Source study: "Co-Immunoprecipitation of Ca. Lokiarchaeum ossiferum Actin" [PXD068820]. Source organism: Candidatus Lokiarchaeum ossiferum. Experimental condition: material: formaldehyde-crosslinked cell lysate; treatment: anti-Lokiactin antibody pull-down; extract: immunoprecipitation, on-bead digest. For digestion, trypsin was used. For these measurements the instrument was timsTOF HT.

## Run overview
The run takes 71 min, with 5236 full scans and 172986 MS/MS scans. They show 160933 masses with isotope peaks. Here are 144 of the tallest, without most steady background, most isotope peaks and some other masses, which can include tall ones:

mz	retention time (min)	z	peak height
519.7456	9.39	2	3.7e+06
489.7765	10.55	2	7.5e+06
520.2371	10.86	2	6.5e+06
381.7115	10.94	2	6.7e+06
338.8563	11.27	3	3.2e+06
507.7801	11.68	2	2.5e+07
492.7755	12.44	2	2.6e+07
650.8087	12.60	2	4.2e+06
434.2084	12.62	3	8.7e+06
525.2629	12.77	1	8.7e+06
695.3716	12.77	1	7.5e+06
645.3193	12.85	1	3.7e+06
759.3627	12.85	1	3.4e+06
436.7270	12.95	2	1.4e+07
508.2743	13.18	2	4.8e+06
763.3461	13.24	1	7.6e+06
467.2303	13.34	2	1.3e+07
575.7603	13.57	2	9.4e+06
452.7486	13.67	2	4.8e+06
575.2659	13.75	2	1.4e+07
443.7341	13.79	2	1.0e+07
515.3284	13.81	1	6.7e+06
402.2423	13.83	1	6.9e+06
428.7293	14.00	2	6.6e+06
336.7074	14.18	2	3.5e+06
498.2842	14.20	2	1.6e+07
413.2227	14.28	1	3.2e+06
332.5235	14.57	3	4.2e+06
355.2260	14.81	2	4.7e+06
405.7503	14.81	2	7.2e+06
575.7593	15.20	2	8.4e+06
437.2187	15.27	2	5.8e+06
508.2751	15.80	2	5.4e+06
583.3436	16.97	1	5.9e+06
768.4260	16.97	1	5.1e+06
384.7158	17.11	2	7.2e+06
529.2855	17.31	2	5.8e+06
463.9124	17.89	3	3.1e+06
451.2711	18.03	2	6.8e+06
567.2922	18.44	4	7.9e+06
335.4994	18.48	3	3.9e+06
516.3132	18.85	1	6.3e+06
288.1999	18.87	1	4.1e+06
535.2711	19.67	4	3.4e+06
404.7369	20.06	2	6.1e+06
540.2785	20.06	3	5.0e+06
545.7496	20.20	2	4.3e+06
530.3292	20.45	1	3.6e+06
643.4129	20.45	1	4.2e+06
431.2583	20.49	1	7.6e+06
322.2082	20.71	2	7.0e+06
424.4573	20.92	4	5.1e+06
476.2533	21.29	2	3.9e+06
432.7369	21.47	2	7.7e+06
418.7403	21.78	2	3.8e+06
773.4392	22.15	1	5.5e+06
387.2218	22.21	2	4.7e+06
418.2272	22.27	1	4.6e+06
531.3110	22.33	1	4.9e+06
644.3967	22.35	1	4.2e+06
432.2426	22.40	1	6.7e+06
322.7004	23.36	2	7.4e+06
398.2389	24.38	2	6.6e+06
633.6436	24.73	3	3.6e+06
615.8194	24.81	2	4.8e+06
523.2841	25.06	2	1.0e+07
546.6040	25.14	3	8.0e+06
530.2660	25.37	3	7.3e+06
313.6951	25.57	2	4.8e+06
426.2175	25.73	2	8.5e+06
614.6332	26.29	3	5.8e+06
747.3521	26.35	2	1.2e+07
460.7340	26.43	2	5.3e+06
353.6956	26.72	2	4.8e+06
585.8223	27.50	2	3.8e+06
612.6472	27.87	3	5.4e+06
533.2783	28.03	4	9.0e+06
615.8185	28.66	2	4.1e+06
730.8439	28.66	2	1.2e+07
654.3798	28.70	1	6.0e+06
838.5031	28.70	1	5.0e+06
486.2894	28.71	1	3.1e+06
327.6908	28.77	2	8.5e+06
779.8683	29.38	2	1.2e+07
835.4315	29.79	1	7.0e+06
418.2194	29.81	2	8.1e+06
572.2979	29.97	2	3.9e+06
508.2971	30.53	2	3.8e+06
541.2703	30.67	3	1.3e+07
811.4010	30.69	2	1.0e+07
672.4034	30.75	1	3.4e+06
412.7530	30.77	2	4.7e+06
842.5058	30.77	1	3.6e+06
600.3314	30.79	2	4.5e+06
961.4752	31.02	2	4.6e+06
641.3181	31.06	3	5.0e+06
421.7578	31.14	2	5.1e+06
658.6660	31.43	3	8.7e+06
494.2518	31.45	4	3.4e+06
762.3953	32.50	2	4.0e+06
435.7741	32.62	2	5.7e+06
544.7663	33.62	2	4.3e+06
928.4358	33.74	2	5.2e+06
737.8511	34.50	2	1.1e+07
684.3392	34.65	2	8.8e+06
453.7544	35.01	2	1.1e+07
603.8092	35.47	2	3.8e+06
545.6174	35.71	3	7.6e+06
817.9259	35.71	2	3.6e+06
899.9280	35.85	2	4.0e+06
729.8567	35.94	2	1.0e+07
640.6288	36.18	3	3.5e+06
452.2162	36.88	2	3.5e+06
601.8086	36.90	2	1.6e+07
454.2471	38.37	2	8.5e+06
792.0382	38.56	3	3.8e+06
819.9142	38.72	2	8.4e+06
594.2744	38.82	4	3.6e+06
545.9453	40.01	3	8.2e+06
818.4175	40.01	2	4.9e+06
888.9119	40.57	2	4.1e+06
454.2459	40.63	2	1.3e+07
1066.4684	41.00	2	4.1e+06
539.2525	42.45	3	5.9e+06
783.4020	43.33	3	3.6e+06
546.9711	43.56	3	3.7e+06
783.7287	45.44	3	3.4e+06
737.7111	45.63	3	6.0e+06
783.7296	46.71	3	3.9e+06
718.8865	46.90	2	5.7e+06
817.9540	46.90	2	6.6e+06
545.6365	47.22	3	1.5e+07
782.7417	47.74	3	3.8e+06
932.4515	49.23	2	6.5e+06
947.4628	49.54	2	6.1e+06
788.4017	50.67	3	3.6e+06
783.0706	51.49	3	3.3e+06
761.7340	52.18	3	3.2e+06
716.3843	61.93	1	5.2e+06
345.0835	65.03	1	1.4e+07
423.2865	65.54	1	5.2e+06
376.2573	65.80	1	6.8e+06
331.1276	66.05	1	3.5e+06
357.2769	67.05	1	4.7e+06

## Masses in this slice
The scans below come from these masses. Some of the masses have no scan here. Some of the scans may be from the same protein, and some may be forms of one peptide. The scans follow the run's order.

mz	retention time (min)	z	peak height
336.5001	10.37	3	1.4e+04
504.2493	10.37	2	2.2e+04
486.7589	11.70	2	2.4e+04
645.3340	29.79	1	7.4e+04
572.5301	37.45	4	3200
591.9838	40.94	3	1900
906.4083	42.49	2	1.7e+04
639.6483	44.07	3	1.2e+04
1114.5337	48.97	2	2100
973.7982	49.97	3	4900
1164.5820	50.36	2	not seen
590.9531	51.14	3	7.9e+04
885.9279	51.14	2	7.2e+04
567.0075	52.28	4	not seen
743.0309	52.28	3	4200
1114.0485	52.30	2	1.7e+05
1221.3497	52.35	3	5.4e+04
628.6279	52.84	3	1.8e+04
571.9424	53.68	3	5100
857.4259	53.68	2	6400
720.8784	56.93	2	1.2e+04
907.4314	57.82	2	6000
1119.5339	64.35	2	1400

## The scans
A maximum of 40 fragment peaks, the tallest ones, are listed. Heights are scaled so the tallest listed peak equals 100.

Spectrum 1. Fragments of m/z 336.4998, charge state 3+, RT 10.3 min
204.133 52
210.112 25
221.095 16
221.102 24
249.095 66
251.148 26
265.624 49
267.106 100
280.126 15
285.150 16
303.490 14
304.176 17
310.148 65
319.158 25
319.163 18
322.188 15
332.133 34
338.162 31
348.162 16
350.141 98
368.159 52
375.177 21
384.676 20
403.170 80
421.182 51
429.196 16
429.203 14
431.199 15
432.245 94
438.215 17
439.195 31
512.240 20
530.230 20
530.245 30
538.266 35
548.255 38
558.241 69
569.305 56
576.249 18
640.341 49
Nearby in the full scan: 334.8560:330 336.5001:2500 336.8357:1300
Proposed sequence: EHTAHLDGK
Confidence: confident, 99%
From: peptidylprolyl isomerase (NEF87_002066, A0ABY6HTA6)
Fragment assignments:
204.133 52 y(2)
210.112 25 unknown
221.095 16 unknown
221.102 24 unknown
249.095 66 b(2)-18
251.148 26 unknown
265.624 49 unknown
267.106 100 b(2)
280.126 15 unknown
285.150 16 unknown
303.490 14 unknown
304.176 17 unknown
310.148 65 unknown
319.158 25 unknown
319.163 18 y(3)
322.188 15 internal-AHL
332.133 34 unknown
338.162 31 unknown
348.162 16 unknown
350.141 98 b(3)-18
368.159 52 b(3)
375.177 21 unknown
384.676 20 unknown
403.170 80 unknown
421.182 51 b(4)-18
429.196 16 unknown
429.203 14 unknown
431.199 15 b(8)^2+
432.245 94 y(4)
438.215 17 unknown
439.195 31 b(4)
512.240 20 unknown
530.230 20 unknown
530.245 30 unknown
538.266 35 unknown
548.255 38 a(5)
558.241 69 b(5)-18
569.305 56 y(5)
576.249 18 b(5)
640.341 49 y(6)

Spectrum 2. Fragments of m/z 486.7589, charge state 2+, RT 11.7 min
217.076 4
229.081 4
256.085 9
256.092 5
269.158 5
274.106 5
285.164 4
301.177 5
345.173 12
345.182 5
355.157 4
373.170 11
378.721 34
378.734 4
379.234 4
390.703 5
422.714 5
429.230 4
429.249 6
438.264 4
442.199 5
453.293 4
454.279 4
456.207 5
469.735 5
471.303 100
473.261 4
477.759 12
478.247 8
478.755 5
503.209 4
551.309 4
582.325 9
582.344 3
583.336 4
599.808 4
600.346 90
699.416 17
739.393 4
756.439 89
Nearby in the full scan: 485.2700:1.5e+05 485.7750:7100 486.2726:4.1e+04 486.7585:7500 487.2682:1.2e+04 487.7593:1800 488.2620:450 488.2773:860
Proposed sequence: DTGVEPARK
Confidence: confident, 99%
From: Ketoisovalerate oxidoreductase subunit VorA (NEF87_002421, A0ABY6HRK0)
Fragment assignments:
217.076 4 unknown
229.081 4 unknown
256.085 9 unknown
256.092 5 b(3)-18
269.158 5 unknown
274.106 5 b(3)
285.164 4 unknown
301.177 5 unknown
345.173 12 unknown
345.182 5 unknown
355.157 4 b(4)-18
373.170 11 b(4)
378.721 34 y(7)^2+
378.734 4 unknown
379.234 4 unknown
390.703 5 unknown
422.714 5 unknown
429.230 4 unknown
429.249 6 y(8)^2+
438.264 4 unknown
442.199 5 unknown
453.293 4 y(4)-18
454.279 4 y(4)-17
456.207 5 unknown
469.735 5 unknown
471.303 100 y(4)
473.261 4 unknown
477.759 12 precursor-18^2+
478.247 8 precursor-17^2+
478.755 5 unknown
503.209 4 unknown
551.309 4 unknown
582.325 9 unknown
582.344 3 y(5)-18
583.336 4 unknown
599.808 4 unknown
600.346 90 y(5)
699.416 17 y(6)
739.393 4 unknown
756.439 89 y(7)

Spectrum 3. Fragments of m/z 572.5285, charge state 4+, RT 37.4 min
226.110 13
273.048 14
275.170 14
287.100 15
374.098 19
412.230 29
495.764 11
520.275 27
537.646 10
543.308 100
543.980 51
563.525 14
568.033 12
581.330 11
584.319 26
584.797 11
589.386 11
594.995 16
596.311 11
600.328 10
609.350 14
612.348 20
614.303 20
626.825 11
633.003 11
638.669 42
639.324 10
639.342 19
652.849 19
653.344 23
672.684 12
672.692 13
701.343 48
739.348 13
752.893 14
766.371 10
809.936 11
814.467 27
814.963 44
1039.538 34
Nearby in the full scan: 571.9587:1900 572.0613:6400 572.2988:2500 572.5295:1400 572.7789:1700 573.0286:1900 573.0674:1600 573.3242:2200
Proposed sequence: unidentified

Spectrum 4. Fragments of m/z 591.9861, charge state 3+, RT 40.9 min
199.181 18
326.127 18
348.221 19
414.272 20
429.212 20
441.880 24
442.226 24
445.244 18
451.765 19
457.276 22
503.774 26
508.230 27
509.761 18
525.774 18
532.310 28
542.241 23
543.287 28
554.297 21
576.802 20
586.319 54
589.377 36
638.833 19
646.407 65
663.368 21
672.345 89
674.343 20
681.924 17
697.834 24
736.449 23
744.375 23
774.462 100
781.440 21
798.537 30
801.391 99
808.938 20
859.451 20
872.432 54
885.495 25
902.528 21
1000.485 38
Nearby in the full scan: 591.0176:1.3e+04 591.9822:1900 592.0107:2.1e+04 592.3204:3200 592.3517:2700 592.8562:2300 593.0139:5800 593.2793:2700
Proposed sequence: RISWEEAQQFVRPK
Confidence: fairly confident, 90%
From: Ketoisovalerate oxidoreductase subunit VorA (NEF87_002421, A0ABY6HRK0)
Fragment assignments:
199.181 18 unknown
326.127 18 unknown
348.221 19 unknown
414.272 20 unknown
429.212 20 unknown
441.880 24 unknown
442.226 24 unknown
445.244 18 unknown
451.765 19 y(7)^2+
457.276 22 unknown
503.774 26 unknown
508.230 27 unknown
509.761 18 unknown
525.774 18 unknown
532.310 28 unknown
542.241 23 unknown
543.287 28 y(9)-17^2+
554.297 21 unknown
576.802 20 unknown
586.319 54 precursor-17^3+
589.377 36 unknown
638.833 19 unknown
646.407 65 y(5)
663.368 21 unknown
672.345 89 b(5)
674.343 20 unknown
681.924 17 unknown
697.834 24 unknown
736.449 23 unknown
744.375 23 y(12)-17^2+
774.462 100 y(6)
781.440 21 unknown
798.537 30 unknown
801.391 99 b(6)
808.938 20 unknown
859.451 20 unknown
872.432 54 b(7)
885.495 25 y(7)-17
902.528 21 y(7)
1000.485 38 b(8)

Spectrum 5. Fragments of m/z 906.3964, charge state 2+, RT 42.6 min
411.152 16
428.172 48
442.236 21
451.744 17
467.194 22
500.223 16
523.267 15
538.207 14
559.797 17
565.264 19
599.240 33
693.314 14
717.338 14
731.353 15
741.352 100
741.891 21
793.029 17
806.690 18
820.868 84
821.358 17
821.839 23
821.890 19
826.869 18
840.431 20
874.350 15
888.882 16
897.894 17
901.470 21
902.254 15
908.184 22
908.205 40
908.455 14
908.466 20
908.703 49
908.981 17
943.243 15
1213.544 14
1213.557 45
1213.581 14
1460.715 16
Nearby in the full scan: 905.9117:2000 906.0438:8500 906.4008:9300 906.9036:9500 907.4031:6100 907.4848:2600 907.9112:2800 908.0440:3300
Proposed sequence: GNPNTDPEFFAGDCTVK
Confidence: leaning, 65%
From: SCP2 domain-containing protein (NEF87_001315, A0ABY6HND2), if the peptide is right
Fragment assignments:
411.152 16 unknown
428.172 48 unknown
442.236 21 unknown
451.744 17 unknown
467.194 22 b(5)-17
500.223 16 unknown
523.267 15 unknown
538.207 14 unknown
559.797 17 unknown
565.264 19 y(5)
599.240 33 b(6)
693.314 14 y(7)
717.338 14 unknown
731.353 15 unknown
741.352 100 unknown
741.891 21 unknown
793.029 17 unknown
806.690 18 unknown
820.868 84 y(15)^2+
821.358 17 unknown
821.839 23 unknown
821.890 19 unknown
826.869 18 unknown
840.431 20 unknown
874.350 15 unknown
888.882 16 unknown
897.894 17 precursor-17^2+
901.470 21 unknown
902.254 15 unknown
908.184 22 unknown
908.205 40 unknown
908.455 14 unknown
908.466 20 unknown
908.703 49 unknown
908.981 17 unknown
943.243 15 unknown
1213.544 14 unknown
1213.557 45 y(11)
1213.581 14 unknown
1460.715 16 unknown

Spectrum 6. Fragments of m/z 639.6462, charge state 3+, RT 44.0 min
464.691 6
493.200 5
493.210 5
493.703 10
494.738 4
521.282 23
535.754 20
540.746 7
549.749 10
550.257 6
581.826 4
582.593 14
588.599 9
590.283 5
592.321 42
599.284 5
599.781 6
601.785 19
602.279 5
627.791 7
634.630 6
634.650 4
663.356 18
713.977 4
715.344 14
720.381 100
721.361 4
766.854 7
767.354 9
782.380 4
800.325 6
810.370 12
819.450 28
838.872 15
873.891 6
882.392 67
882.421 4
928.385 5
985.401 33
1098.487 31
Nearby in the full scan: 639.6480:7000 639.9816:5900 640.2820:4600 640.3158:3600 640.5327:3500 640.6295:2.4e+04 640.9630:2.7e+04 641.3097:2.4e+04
Proposed sequence: MESEHSVGAGLVGAAFAGAR
Confidence: fairly confident, 90%
From: Ketoisovalerate oxidoreductase subunit VorA (NEF87_002421, A0ABY6HRK0)
Fragment assignments:
464.691 6 b(9)^2+
493.200 5 unknown
493.210 5 b(10)^2+
493.703 10 unknown
494.738 4 unknown
521.282 23 y(5)
535.754 20 unknown
540.746 7 b(11)-18^2+
549.749 10 b(11)^2+
550.257 6 unknown
581.826 4 unknown
582.593 14 unknown
588.599 9 unknown
590.283 5 b(12)-18^2+
592.321 42 y(6)
599.284 5 b(12)^2+
599.781 6 b(12)^2+ iso1
601.785 19 unknown
602.279 5 unknown
627.791 7 b(13)^2+
634.630 6 unknown
634.650 4 unknown
663.356 18 y(7)
713.977 4 unknown
715.344 14 unknown
720.381 100 y(8)
721.361 4 unknown
766.854 7 unknown
767.354 9 unknown
782.380 4 unknown
800.325 6 b(7)
810.370 12 unknown
819.450 28 y(9)
838.872 15 unknown
873.891 6 unknown
882.392 67 unknown
882.421 4 unknown
928.385 5 b(9)
985.401 33 b(10)
1098.487 31 b(11)

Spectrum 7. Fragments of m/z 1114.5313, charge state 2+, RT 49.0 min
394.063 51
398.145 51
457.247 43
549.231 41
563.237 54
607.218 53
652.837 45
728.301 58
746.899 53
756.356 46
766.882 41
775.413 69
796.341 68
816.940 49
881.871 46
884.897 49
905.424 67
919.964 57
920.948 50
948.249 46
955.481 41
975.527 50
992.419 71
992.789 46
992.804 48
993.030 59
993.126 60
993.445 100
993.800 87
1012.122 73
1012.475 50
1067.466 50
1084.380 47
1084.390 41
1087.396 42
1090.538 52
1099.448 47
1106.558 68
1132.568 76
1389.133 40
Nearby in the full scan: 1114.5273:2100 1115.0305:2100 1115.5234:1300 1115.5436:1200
Proposed sequence: unidentified

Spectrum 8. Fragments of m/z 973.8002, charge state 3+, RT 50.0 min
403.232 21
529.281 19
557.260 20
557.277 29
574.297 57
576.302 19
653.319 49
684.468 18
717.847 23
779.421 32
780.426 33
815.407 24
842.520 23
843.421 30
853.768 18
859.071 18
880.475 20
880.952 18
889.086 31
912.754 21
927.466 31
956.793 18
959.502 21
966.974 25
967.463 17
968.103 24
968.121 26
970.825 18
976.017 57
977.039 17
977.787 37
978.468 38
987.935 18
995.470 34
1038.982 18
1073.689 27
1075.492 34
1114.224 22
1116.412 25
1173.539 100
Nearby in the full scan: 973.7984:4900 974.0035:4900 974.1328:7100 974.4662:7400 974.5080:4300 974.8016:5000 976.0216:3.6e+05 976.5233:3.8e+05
Proposed sequence: AIAFGNPTASPVC[Carbamidomethyl]TDIMAVC[Carbamidomethyl]QRDPEAK
Confidence: tentative, 60%
From: Ketoisovalerate oxidoreductase subunit VorA (NEF87_002421, A0ABY6HRK0), if the peptide is right
Fragment assignments:
403.232 21 b(4)
529.281 19 unknown
557.260 20 unknown
557.277 29 b(6)-17
574.297 57 b(6)
576.302 19 unknown
653.319 49 unknown
684.468 18 unknown
717.847 23 unknown
779.421 32 unknown
780.426 33 unknown
815.407 24 unknown
842.520 23 unknown
843.421 30 b(9)
853.768 18 unknown
859.071 18 unknown
880.475 20 unknown
880.952 18 unknown
889.086 31 unknown
912.754 21 unknown
927.466 31 unknown
956.793 18 unknown
959.502 21 unknown
966.974 25 unknown
967.463 17 unknown
968.103 24 unknown
968.121 26 precursor-17^3+
970.825 18 unknown
976.017 57 unknown
977.039 17 unknown
977.787 37 unknown
978.468 38 unknown
987.935 18 unknown
995.470 34 y(17)^2+
1038.982 18 y(18)^2+
1073.689 27 unknown
1075.492 34 unknown
1114.224 22 unknown
1116.412 25 unknown
1173.539 100 y(21)^2+

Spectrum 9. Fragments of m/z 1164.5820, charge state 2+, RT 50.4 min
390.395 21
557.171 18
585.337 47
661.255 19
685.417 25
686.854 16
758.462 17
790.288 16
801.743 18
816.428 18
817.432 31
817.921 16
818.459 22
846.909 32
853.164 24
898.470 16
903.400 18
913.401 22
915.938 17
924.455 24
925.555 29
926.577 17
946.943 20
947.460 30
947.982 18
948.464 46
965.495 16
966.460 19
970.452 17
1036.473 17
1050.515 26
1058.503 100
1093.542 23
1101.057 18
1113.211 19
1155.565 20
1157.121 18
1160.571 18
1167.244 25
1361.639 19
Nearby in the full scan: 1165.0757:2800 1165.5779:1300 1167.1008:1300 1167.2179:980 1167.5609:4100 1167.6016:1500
Proposed sequence: no reliable match

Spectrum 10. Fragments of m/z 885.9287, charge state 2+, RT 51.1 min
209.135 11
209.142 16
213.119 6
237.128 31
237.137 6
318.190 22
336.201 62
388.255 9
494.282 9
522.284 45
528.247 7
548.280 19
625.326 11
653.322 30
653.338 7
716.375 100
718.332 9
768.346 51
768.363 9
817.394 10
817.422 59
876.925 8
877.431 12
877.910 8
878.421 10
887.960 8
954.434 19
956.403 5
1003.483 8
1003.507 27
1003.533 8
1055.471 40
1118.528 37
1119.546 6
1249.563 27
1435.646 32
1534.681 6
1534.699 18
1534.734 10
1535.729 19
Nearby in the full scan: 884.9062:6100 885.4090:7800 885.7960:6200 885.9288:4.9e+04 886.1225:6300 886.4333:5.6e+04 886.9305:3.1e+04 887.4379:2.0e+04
Proposed sequence: HVVWMDWTPAC[Carbamidomethyl]QLK
Confidence: confident, 99%
From: SCP2 domain-containing protein (NEF87_001315, A0ABY6HND2)
Fragment assignments:
209.135 11 unknown
209.142 16 a(2)
213.119 6 unknown
237.128 31 unknown
237.137 6 b(2)
318.190 22 b(3)-18
336.201 62 b(3)
388.255 9 y(3)
494.282 9 unknown
522.284 45 b(4)
528.247 7 b(8)^2+
548.280 19 y(4)
625.326 11 a(5)
653.322 30 b(5)
653.338 7 unknown
716.375 100 y(6)
718.332 9 y(11)^2+
768.346 51 b(6)
768.363 9 unknown
817.394 10 y(13)^2+
817.422 59 y(7)
876.925 8 precursor-18^2+
877.431 12 precursor-17^2+
877.910 8 unknown
878.421 10 unknown
887.960 8 unknown
954.434 19 b(7)
956.403 5 unknown
1003.483 8 unknown
1003.507 27 y(8)
1003.533 8 unknown
1055.471 40 b(8)
1118.528 37 y(9)
1119.546 6 unknown
1249.563 27 y(10)
1435.646 32 y(11)
1534.681 6 unknown
1534.699 18 unknown
1534.734 10 y(12)
1535.729 19 y(12) iso1

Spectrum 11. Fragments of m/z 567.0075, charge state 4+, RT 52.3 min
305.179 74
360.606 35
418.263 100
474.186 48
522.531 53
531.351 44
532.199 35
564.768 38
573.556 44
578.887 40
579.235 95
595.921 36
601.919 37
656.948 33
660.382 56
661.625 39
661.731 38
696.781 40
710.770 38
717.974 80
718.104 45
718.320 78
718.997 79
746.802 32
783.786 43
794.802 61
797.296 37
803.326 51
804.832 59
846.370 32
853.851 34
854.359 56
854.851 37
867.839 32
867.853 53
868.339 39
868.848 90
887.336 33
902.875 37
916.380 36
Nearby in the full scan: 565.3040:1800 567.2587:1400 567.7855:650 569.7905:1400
Proposed sequence: IGIYEGEYNVDEANELLGTK with a calcium ion in place of two protons (+37.947 Da) (unlocalised)
Confidence: tentative, 40%
From: SCP2 domain-containing protein (NEF87_001315, A0ABY6HND2), if the peptide is right
Fragment assignments:
305.179 74 y(3)
360.606 35 unknown
418.263 100 y(4)
474.186 48 unknown
522.531 53 unknown
531.351 44 y(5)
532.199 35 unknown
564.768 38 unknown
573.556 44 unknown
578.887 40 unknown
579.235 95 unknown
595.921 36 unknown
601.919 37 unknown
656.948 33 unknown
660.382 56 y(6)
661.625 39 unknown
661.731 38 unknown
696.781 40 unknown
710.770 38 unknown
717.974 80 unknown
718.104 45 unknown
718.320 78 unknown
718.997 79 unknown
746.802 32 unknown
783.786 43 unknown
794.802 61 unknown
797.296 37 unknown
803.326 51 unknown
804.832 59 unknown
846.370 32 unknown
853.851 34 unknown
854.359 56 unknown
854.851 37 unknown
867.839 32 unknown
867.853 53 unknown
868.339 39 unknown
868.848 90 unknown
887.336 33 unknown
902.875 37 unknown
916.380 36 unknown

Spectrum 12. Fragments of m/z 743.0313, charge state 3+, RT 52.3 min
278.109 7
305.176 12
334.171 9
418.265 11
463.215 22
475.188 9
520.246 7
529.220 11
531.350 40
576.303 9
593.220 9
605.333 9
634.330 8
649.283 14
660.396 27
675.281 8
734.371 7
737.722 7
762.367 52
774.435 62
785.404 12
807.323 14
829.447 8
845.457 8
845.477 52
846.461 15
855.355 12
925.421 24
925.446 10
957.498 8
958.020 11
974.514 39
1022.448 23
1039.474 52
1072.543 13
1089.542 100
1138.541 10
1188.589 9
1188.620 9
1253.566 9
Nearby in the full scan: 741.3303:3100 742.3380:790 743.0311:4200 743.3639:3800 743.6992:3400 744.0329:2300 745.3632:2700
Proposed sequence: IGIYEGEYNVDEANELLGTK
Confidence: confident, 99%
From: SCP2 domain-containing protein (NEF87_001315, A0ABY6HND2)
Fragment assignments:
278.109 7 unknown
305.176 12 unknown
334.171 9 unknown
418.265 11 y(4)
463.215 22 internal-GIYE
475.188 9 unknown
520.246 7 unknown
529.220 11 unknown
531.350 40 y(5)
576.303 9 b(5)
593.220 9 unknown
605.333 9 unknown
634.330 8 unknown
649.283 14 unknown
660.396 27 y(6)
675.281 8 unknown
734.371 7 a(7)
737.722 7 unknown
762.367 52 b(7)
774.435 62 y(7)
785.404 12 unknown
807.323 14 unknown
829.447 8 unknown
845.457 8 unknown
845.477 52 y(8)
846.461 15 unknown
855.355 12 unknown
925.421 24 b(8)
925.446 10 unknown
957.498 8 y(9)-17
958.020 11 unknown
974.514 39 y(9)
1022.448 23 b(9)-17
1039.474 52 b(9)
1072.543 13 unknown
1089.542 100 y(10)
1138.541 10 b(10)
1188.589 9 unknown
1188.620 9 y(11)
1253.566 9 b(11)

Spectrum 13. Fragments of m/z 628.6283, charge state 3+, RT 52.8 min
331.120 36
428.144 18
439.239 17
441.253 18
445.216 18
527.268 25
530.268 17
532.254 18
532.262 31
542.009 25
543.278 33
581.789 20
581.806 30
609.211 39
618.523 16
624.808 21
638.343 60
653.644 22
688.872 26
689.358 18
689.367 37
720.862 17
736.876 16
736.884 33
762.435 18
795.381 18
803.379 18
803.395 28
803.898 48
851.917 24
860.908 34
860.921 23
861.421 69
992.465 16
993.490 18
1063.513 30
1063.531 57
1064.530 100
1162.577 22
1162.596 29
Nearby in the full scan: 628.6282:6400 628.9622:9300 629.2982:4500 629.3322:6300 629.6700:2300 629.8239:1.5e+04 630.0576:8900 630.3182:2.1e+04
Proposed sequence: YDN[Deamidated]NTLVADDAHLFFK
Confidence: tentative, 55%
Competing matches: YDNN[Deamidated]TLVADDAHLFFK, tentative, 40%
The fragments leave the site open.
From: SCP2 domain-containing protein (NEF87_001315, A0ABY6HND2)
Fragment assignments for the first candidate:
331.120 36 unknown
428.144 18 unknown
439.239 17 y(7)^2+
441.253 18 y(3)
445.216 18 unknown
527.268 25 unknown
530.268 17 unknown
532.254 18 unknown
532.262 31 y(9)^2+
542.009 25 unknown
543.278 33 unknown
581.789 20 unknown
581.806 30 y(10)^2+
609.211 39 b(5)
618.523 16 unknown
624.808 21 unknown
638.343 60 y(11)^2+
653.644 22 unknown
688.872 26 y(12)^2+
689.358 18 unknown
689.367 37 unknown
720.862 17 unknown
736.876 16 unknown
736.884 33 y(13)-18^2+
762.435 18 y(6)
795.381 18 unknown
803.379 18 unknown
803.395 28 y(14)^2+
803.898 48 y(14)^2+ iso1
851.917 24 y(15)-18^2+
860.908 34 y(15)^2+
860.921 23 unknown
861.421 69 unknown
992.465 16 y(8)
993.490 18 unknown
1063.513 30 y(9)
1063.531 57 unknown
1064.530 100 unknown
1162.577 22 unknown
1162.596 29 y(10)

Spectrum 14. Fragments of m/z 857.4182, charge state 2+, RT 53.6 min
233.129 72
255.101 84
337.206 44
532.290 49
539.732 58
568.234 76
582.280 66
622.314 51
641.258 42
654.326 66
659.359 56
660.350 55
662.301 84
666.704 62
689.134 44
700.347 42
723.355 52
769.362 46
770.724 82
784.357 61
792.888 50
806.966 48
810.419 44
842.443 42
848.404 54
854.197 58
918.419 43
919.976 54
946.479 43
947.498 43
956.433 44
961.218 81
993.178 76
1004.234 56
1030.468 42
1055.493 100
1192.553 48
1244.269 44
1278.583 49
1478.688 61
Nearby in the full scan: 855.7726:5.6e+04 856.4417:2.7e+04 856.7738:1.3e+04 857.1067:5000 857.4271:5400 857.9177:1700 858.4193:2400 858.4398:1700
Proposed sequence: HVVWMDWTPACQLK
Confidence: tentative, 40%
From: SCP2 domain-containing protein (NEF87_001315, A0ABY6HND2), if the peptide is right
Fragment assignments:
233.129 72 unknown
255.101 84 unknown
337.206 44 unknown
532.290 49 unknown
539.732 58 unknown
568.234 76 unknown
582.280 66 unknown
622.314 51 unknown
641.258 42 unknown
654.326 66 unknown
659.359 56 y(6)
660.350 55 unknown
662.301 84 unknown
666.704 62 unknown
689.134 44 unknown
700.347 42 unknown
723.355 52 unknown
769.362 46 unknown
770.724 82 unknown
784.357 61 b(13)^2+
792.888 50 unknown
806.966 48 unknown
810.419 44 unknown
842.443 42 unknown
848.404 54 precursor-18^2+
854.197 58 unknown
918.419 43 unknown
919.976 54 unknown
946.479 43 y(8)
947.498 43 unknown
956.433 44 unknown
961.218 81 unknown
993.178 76 unknown
1004.234 56 unknown
1030.468 42 unknown
1055.493 100 b(8)
1192.553 48 y(10)
1244.269 44 unknown
1278.583 49 unknown
1478.688 61 unknown

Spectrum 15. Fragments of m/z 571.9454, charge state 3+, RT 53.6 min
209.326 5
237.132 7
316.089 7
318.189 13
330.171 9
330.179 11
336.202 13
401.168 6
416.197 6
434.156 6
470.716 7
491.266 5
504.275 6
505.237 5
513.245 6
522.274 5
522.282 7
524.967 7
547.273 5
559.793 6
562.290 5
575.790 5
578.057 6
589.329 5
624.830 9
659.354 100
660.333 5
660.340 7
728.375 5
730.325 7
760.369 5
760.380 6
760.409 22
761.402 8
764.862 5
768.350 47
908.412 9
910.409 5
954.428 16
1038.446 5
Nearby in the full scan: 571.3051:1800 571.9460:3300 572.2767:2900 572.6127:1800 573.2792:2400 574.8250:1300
Relative to scan 10, the neutral mass is about 57.03 Da lighter. The peaks in common include scan 10's b(2), b(3), b(4), b(6) and b(7). Moved by the same mass: scan 10's y(6) to 659.354, y(7) to 760.409.
Proposed sequence: HVVWMDWTPACQLK
Confidence: confident, 99%
From: SCP2 domain-containing protein (NEF87_001315, A0ABY6HND2)
Fragment assignments:
209.326 5 unknown
237.132 7 b(2)
316.089 7 unknown
318.189 13 b(3)-18
330.171 9 unknown
330.179 11 y(6)^2+
336.202 13 b(3)
401.168 6 unknown
416.197 6 internal-ACQL
434.156 6 unknown
470.716 7 unknown
491.266 5 y(4)
504.275 6 b(4)-18
505.237 5 unknown
513.245 6 internal-PACQL
522.274 5 unknown
522.282 7 b(4)
524.967 7 unknown
547.273 5 unknown
559.793 6 unknown
562.290 5 unknown
575.790 5 unknown
578.057 6 unknown
589.329 5 unknown
624.830 9 unknown
659.354 100 y(6)
660.333 5 unknown
660.340 7 unknown
728.375 5 unknown
730.325 7 unknown
760.369 5 unknown
760.380 6 unknown
760.409 22 y(7)
761.402 8 unknown
764.862 5 unknown
768.350 47 b(6)
908.412 9 unknown
910.409 5 unknown
954.428 16 b(7)
1038.446 5 unknown

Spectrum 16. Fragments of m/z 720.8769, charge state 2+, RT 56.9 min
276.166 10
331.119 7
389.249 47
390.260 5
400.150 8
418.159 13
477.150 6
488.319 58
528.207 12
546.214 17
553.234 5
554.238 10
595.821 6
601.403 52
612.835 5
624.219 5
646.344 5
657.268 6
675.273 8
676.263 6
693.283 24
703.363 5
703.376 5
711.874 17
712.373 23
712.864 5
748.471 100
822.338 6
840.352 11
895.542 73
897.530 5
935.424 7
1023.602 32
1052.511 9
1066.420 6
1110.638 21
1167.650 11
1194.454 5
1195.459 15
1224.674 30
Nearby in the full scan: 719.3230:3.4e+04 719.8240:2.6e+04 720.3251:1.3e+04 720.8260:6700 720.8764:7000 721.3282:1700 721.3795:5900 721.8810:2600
Proposed sequence: DTGGSQFFIVLTR
Confidence: confident, 99%
From: peptidylprolyl isomerase (NEF87_002066, A0ABY6HTA6)
Fragment assignments:
276.166 10 y(2)
331.119 7 b(4)
389.249 47 y(3)
390.260 5 unknown
400.150 8 b(5)-18
418.159 13 b(5)
477.150 6 unknown
488.319 58 y(4)
528.207 12 b(6)-18
546.214 17 b(6)
553.234 5 unknown
554.238 10 unknown
595.821 6 unknown
601.403 52 y(5)
612.835 5 y(11)^2+
624.219 5 unknown
646.344 5 unknown
657.268 6 unknown
675.273 8 b(7)-18
676.263 6 b(7)-17
693.283 24 b(7)
703.363 5 unknown
703.376 5 unknown
711.874 17 precursor-18^2+
712.373 23 precursor-17^2+
712.864 5 unknown
748.471 100 y(6)
822.338 6 b(8)-18
840.352 11 b(8)
895.542 73 y(7)
897.530 5 unknown
935.424 7 b(9)-18
1023.602 32 y(8)
1052.511 9 b(10)
1066.420 6 unknown
1110.638 21 y(9)
1167.650 11 y(10)
1194.454 5 unknown
1195.459 15 unknown
1224.674 30 y(11)

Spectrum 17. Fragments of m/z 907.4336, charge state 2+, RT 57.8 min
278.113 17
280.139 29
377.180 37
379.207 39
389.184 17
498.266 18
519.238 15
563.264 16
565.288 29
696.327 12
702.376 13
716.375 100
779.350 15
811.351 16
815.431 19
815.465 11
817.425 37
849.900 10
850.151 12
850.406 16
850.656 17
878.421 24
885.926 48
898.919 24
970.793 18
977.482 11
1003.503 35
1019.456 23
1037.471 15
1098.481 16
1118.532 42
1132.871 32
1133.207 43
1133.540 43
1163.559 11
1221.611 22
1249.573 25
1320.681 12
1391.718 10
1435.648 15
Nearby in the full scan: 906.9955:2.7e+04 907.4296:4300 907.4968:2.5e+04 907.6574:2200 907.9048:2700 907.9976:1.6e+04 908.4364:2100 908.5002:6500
Against scan 10, the neutral mass is about 43.01 Da heavier. The peaks in common include that scan's y(6), y(7), y(8), y(9), y(10) and y(11). Moved by the same mass: scan 10's b(2) to 280.139, b(3) to 379.207, b(4) to 565.288, b(5) to 696.327, b(6) to 811.351.
Proposed sequence: [Carbamyl]-HVVWMDWTPAC[Carbamidomethyl]QLK
Confidence: leaning, 80%
From: SCP2 domain-containing protein (NEF87_001315, A0ABY6HND2), if the peptide is right
Fragment assignments:
278.113 17 unknown
280.139 29 b(2)
377.180 37 unknown
379.207 39 b(3)
389.184 17 unknown
498.266 18 unknown
519.238 15 unknown
563.264 16 unknown
565.288 29 b(4)
696.327 12 b(5)
702.376 13 unknown
716.375 100 y(6)
779.350 15 unknown
811.351 16 b(6)
815.431 19 unknown
815.465 11 unknown
817.425 37 y(7)
849.900 10 unknown
850.151 12 unknown
850.406 16 unknown
850.656 17 unknown
878.421 24 unknown
885.926 48 unknown
898.919 24 precursor-17^2+
970.793 18 unknown
977.482 11 unknown
1003.503 35 y(8)
1019.456 23 unknown
1037.471 15 unknown
1098.481 16 b(8)
1118.532 42 y(9)
1132.871 32 unknown
1133.207 43 unknown
1133.540 43 unknown
1163.559 11 unknown
1221.611 22 unknown
1249.573 25 y(10)
1320.681 12 unknown
1391.718 10 unknown
1435.648 15 y(11)

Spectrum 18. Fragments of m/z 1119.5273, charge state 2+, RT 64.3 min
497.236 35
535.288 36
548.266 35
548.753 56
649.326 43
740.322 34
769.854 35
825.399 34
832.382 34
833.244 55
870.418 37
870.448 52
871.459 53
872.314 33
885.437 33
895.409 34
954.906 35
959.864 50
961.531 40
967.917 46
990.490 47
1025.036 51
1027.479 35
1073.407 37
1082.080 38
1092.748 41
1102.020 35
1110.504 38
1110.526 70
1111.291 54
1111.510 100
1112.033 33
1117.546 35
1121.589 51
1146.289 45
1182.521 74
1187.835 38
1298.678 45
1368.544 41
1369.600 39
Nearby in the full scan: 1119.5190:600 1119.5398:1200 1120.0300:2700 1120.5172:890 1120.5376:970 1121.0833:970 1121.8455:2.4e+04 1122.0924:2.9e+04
Proposed sequence: ALTGGGWNIWADYGDIMNQR
Confidence: tentative, 60%
From: Ketoisovalerate oxidoreductase subunit VorA (NEF87_002421, A0ABY6HRK0), if the peptide is right
Fragment assignments:
497.236 35 unknown
535.288 36 unknown
548.266 35 y(4)
548.753 56 unknown
649.326 43 unknown
740.322 34 b(8)-17
769.854 35 unknown
825.399 34 unknown
832.382 34 unknown
833.244 55 unknown
870.418 37 unknown
870.448 52 b(9)
871.459 53 b(9) iso1
872.314 33 unknown
885.437 33 unknown
895.409 34 unknown
954.906 35 unknown
959.864 50 unknown
961.531 40 unknown
967.917 46 y(17)-18^2+
990.490 47 unknown
1025.036 51 unknown
1027.479 35 y(18)^2+
1073.407 37 unknown
1082.080 38 unknown
1092.748 41 unknown
1102.020 35 unknown
1110.504 38 unknown
1110.526 70 precursor-18^2+
1111.291 54 unknown
1111.510 100 unknown
1112.033 33 unknown
1117.546 35 unknown
1121.589 51 unknown
1146.289 45 unknown
1182.521 74 y(10)
1187.835 38 unknown
1298.678 45 unknown
1368.544 41 unknown
1369.600 39 unknown

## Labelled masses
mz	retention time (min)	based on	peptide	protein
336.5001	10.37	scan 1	EHTAHLDGK	peptidylprolyl isomerase (A0ABY6HTA6)
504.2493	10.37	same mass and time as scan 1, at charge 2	EHTAHLDGK	peptidylprolyl isomerase (A0ABY6HTA6)
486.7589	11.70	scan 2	DTGVEPARK	Ketoisovalerate oxidoreductase subunit VorA (A0ABY6HRK0)
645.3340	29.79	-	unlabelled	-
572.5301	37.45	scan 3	unlabelled	-
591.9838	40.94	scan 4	RISWEEAQQFVRPK	Ketoisovalerate oxidoreductase subunit VorA (A0ABY6HRK0)
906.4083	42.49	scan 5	GNPNTDPEFFAGDCTVK (uncertain)	SCP2 domain-containing protein (A0ABY6HND2), if the peptide is right
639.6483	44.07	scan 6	MESEHSVGAGLVGAAFAGAR	Ketoisovalerate oxidoreductase subunit VorA (A0ABY6HRK0)
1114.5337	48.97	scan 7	unlabelled	-
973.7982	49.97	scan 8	AIAFGNPTASPVC[Carbamidomethyl]TDIMAVC[Carbamidomethyl]QRDPEAK (uncertain)	Ketoisovalerate oxidoreductase subunit VorA (A0ABY6HRK0), if the peptide is right
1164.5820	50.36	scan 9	unlabelled	-
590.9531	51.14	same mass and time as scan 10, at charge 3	HVVWMDWTPAC[Carbamidomethyl]QLK	SCP2 domain-containing protein (A0ABY6HND2)
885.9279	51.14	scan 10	HVVWMDWTPAC[Carbamidomethyl]QLK	SCP2 domain-containing protein (A0ABY6HND2)
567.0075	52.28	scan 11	IGIYEGEYNVDEANELLGTK + a calcium ion in place of two protons (+37.947 Da) (site open) (only a guess)	SCP2 domain-containing protein (A0ABY6HND2), if the peptide is right
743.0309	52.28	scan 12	IGIYEGEYNVDEANELLGTK	SCP2 domain-containing protein (A0ABY6HND2)
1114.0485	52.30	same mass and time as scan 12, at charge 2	IGIYEGEYNVDEANELLGTK	SCP2 domain-containing protein (A0ABY6HND2)
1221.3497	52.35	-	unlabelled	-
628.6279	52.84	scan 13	YDN[Deamidated]NTLVADDAHLFFK (site uncertain)	SCP2 domain-containing protein (A0ABY6HND2)
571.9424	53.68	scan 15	HVVWMDWTPACQLK	SCP2 domain-containing protein (A0ABY6HND2)
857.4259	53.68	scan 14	HVVWMDWTPACQLK (only a guess)	SCP2 domain-containing protein (A0ABY6HND2), if the peptide is right
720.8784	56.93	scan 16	DTGGSQFFIVLTR	peptidylprolyl isomerase (A0ABY6HTA6)
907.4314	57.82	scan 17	[Carbamyl]-HVVWMDWTPAC[Carbamidomethyl]QLK (uncertain)	SCP2 domain-containing protein (A0ABY6HND2), if the peptide is right
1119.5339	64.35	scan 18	ALTGGGWNIWADYGDIMNQR (uncertain)	Ketoisovalerate oxidoreductase subunit VorA (A0ABY6HRK0), if the peptide is right

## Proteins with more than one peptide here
- Scans 1 and 16: 2 peptides of peptidylprolyl isomerase (NEF87_002066, A0ABY6HTA6). These scans cover residues 95-116 of its 146 residues.
- Scans 2, 4 and 6: 3 peptides of Ketoisovalerate oxidoreductase subunit VorA (NEF87_002421, A0ABY6HRK0). These scans cover residues 62-81, 188-201 and 392-400 of its 430 residues. Scans 8 and 18 may belong here too.
- Scans 10, 12, 13 and 15: 3 peptides of SCP2 domain-containing protein (NEF87_001315, A0ABY6HND2). These scans cover residues 23-38 and 97-130 of its 175 residues. Scans 5, 11, 14 and 17 may belong here too.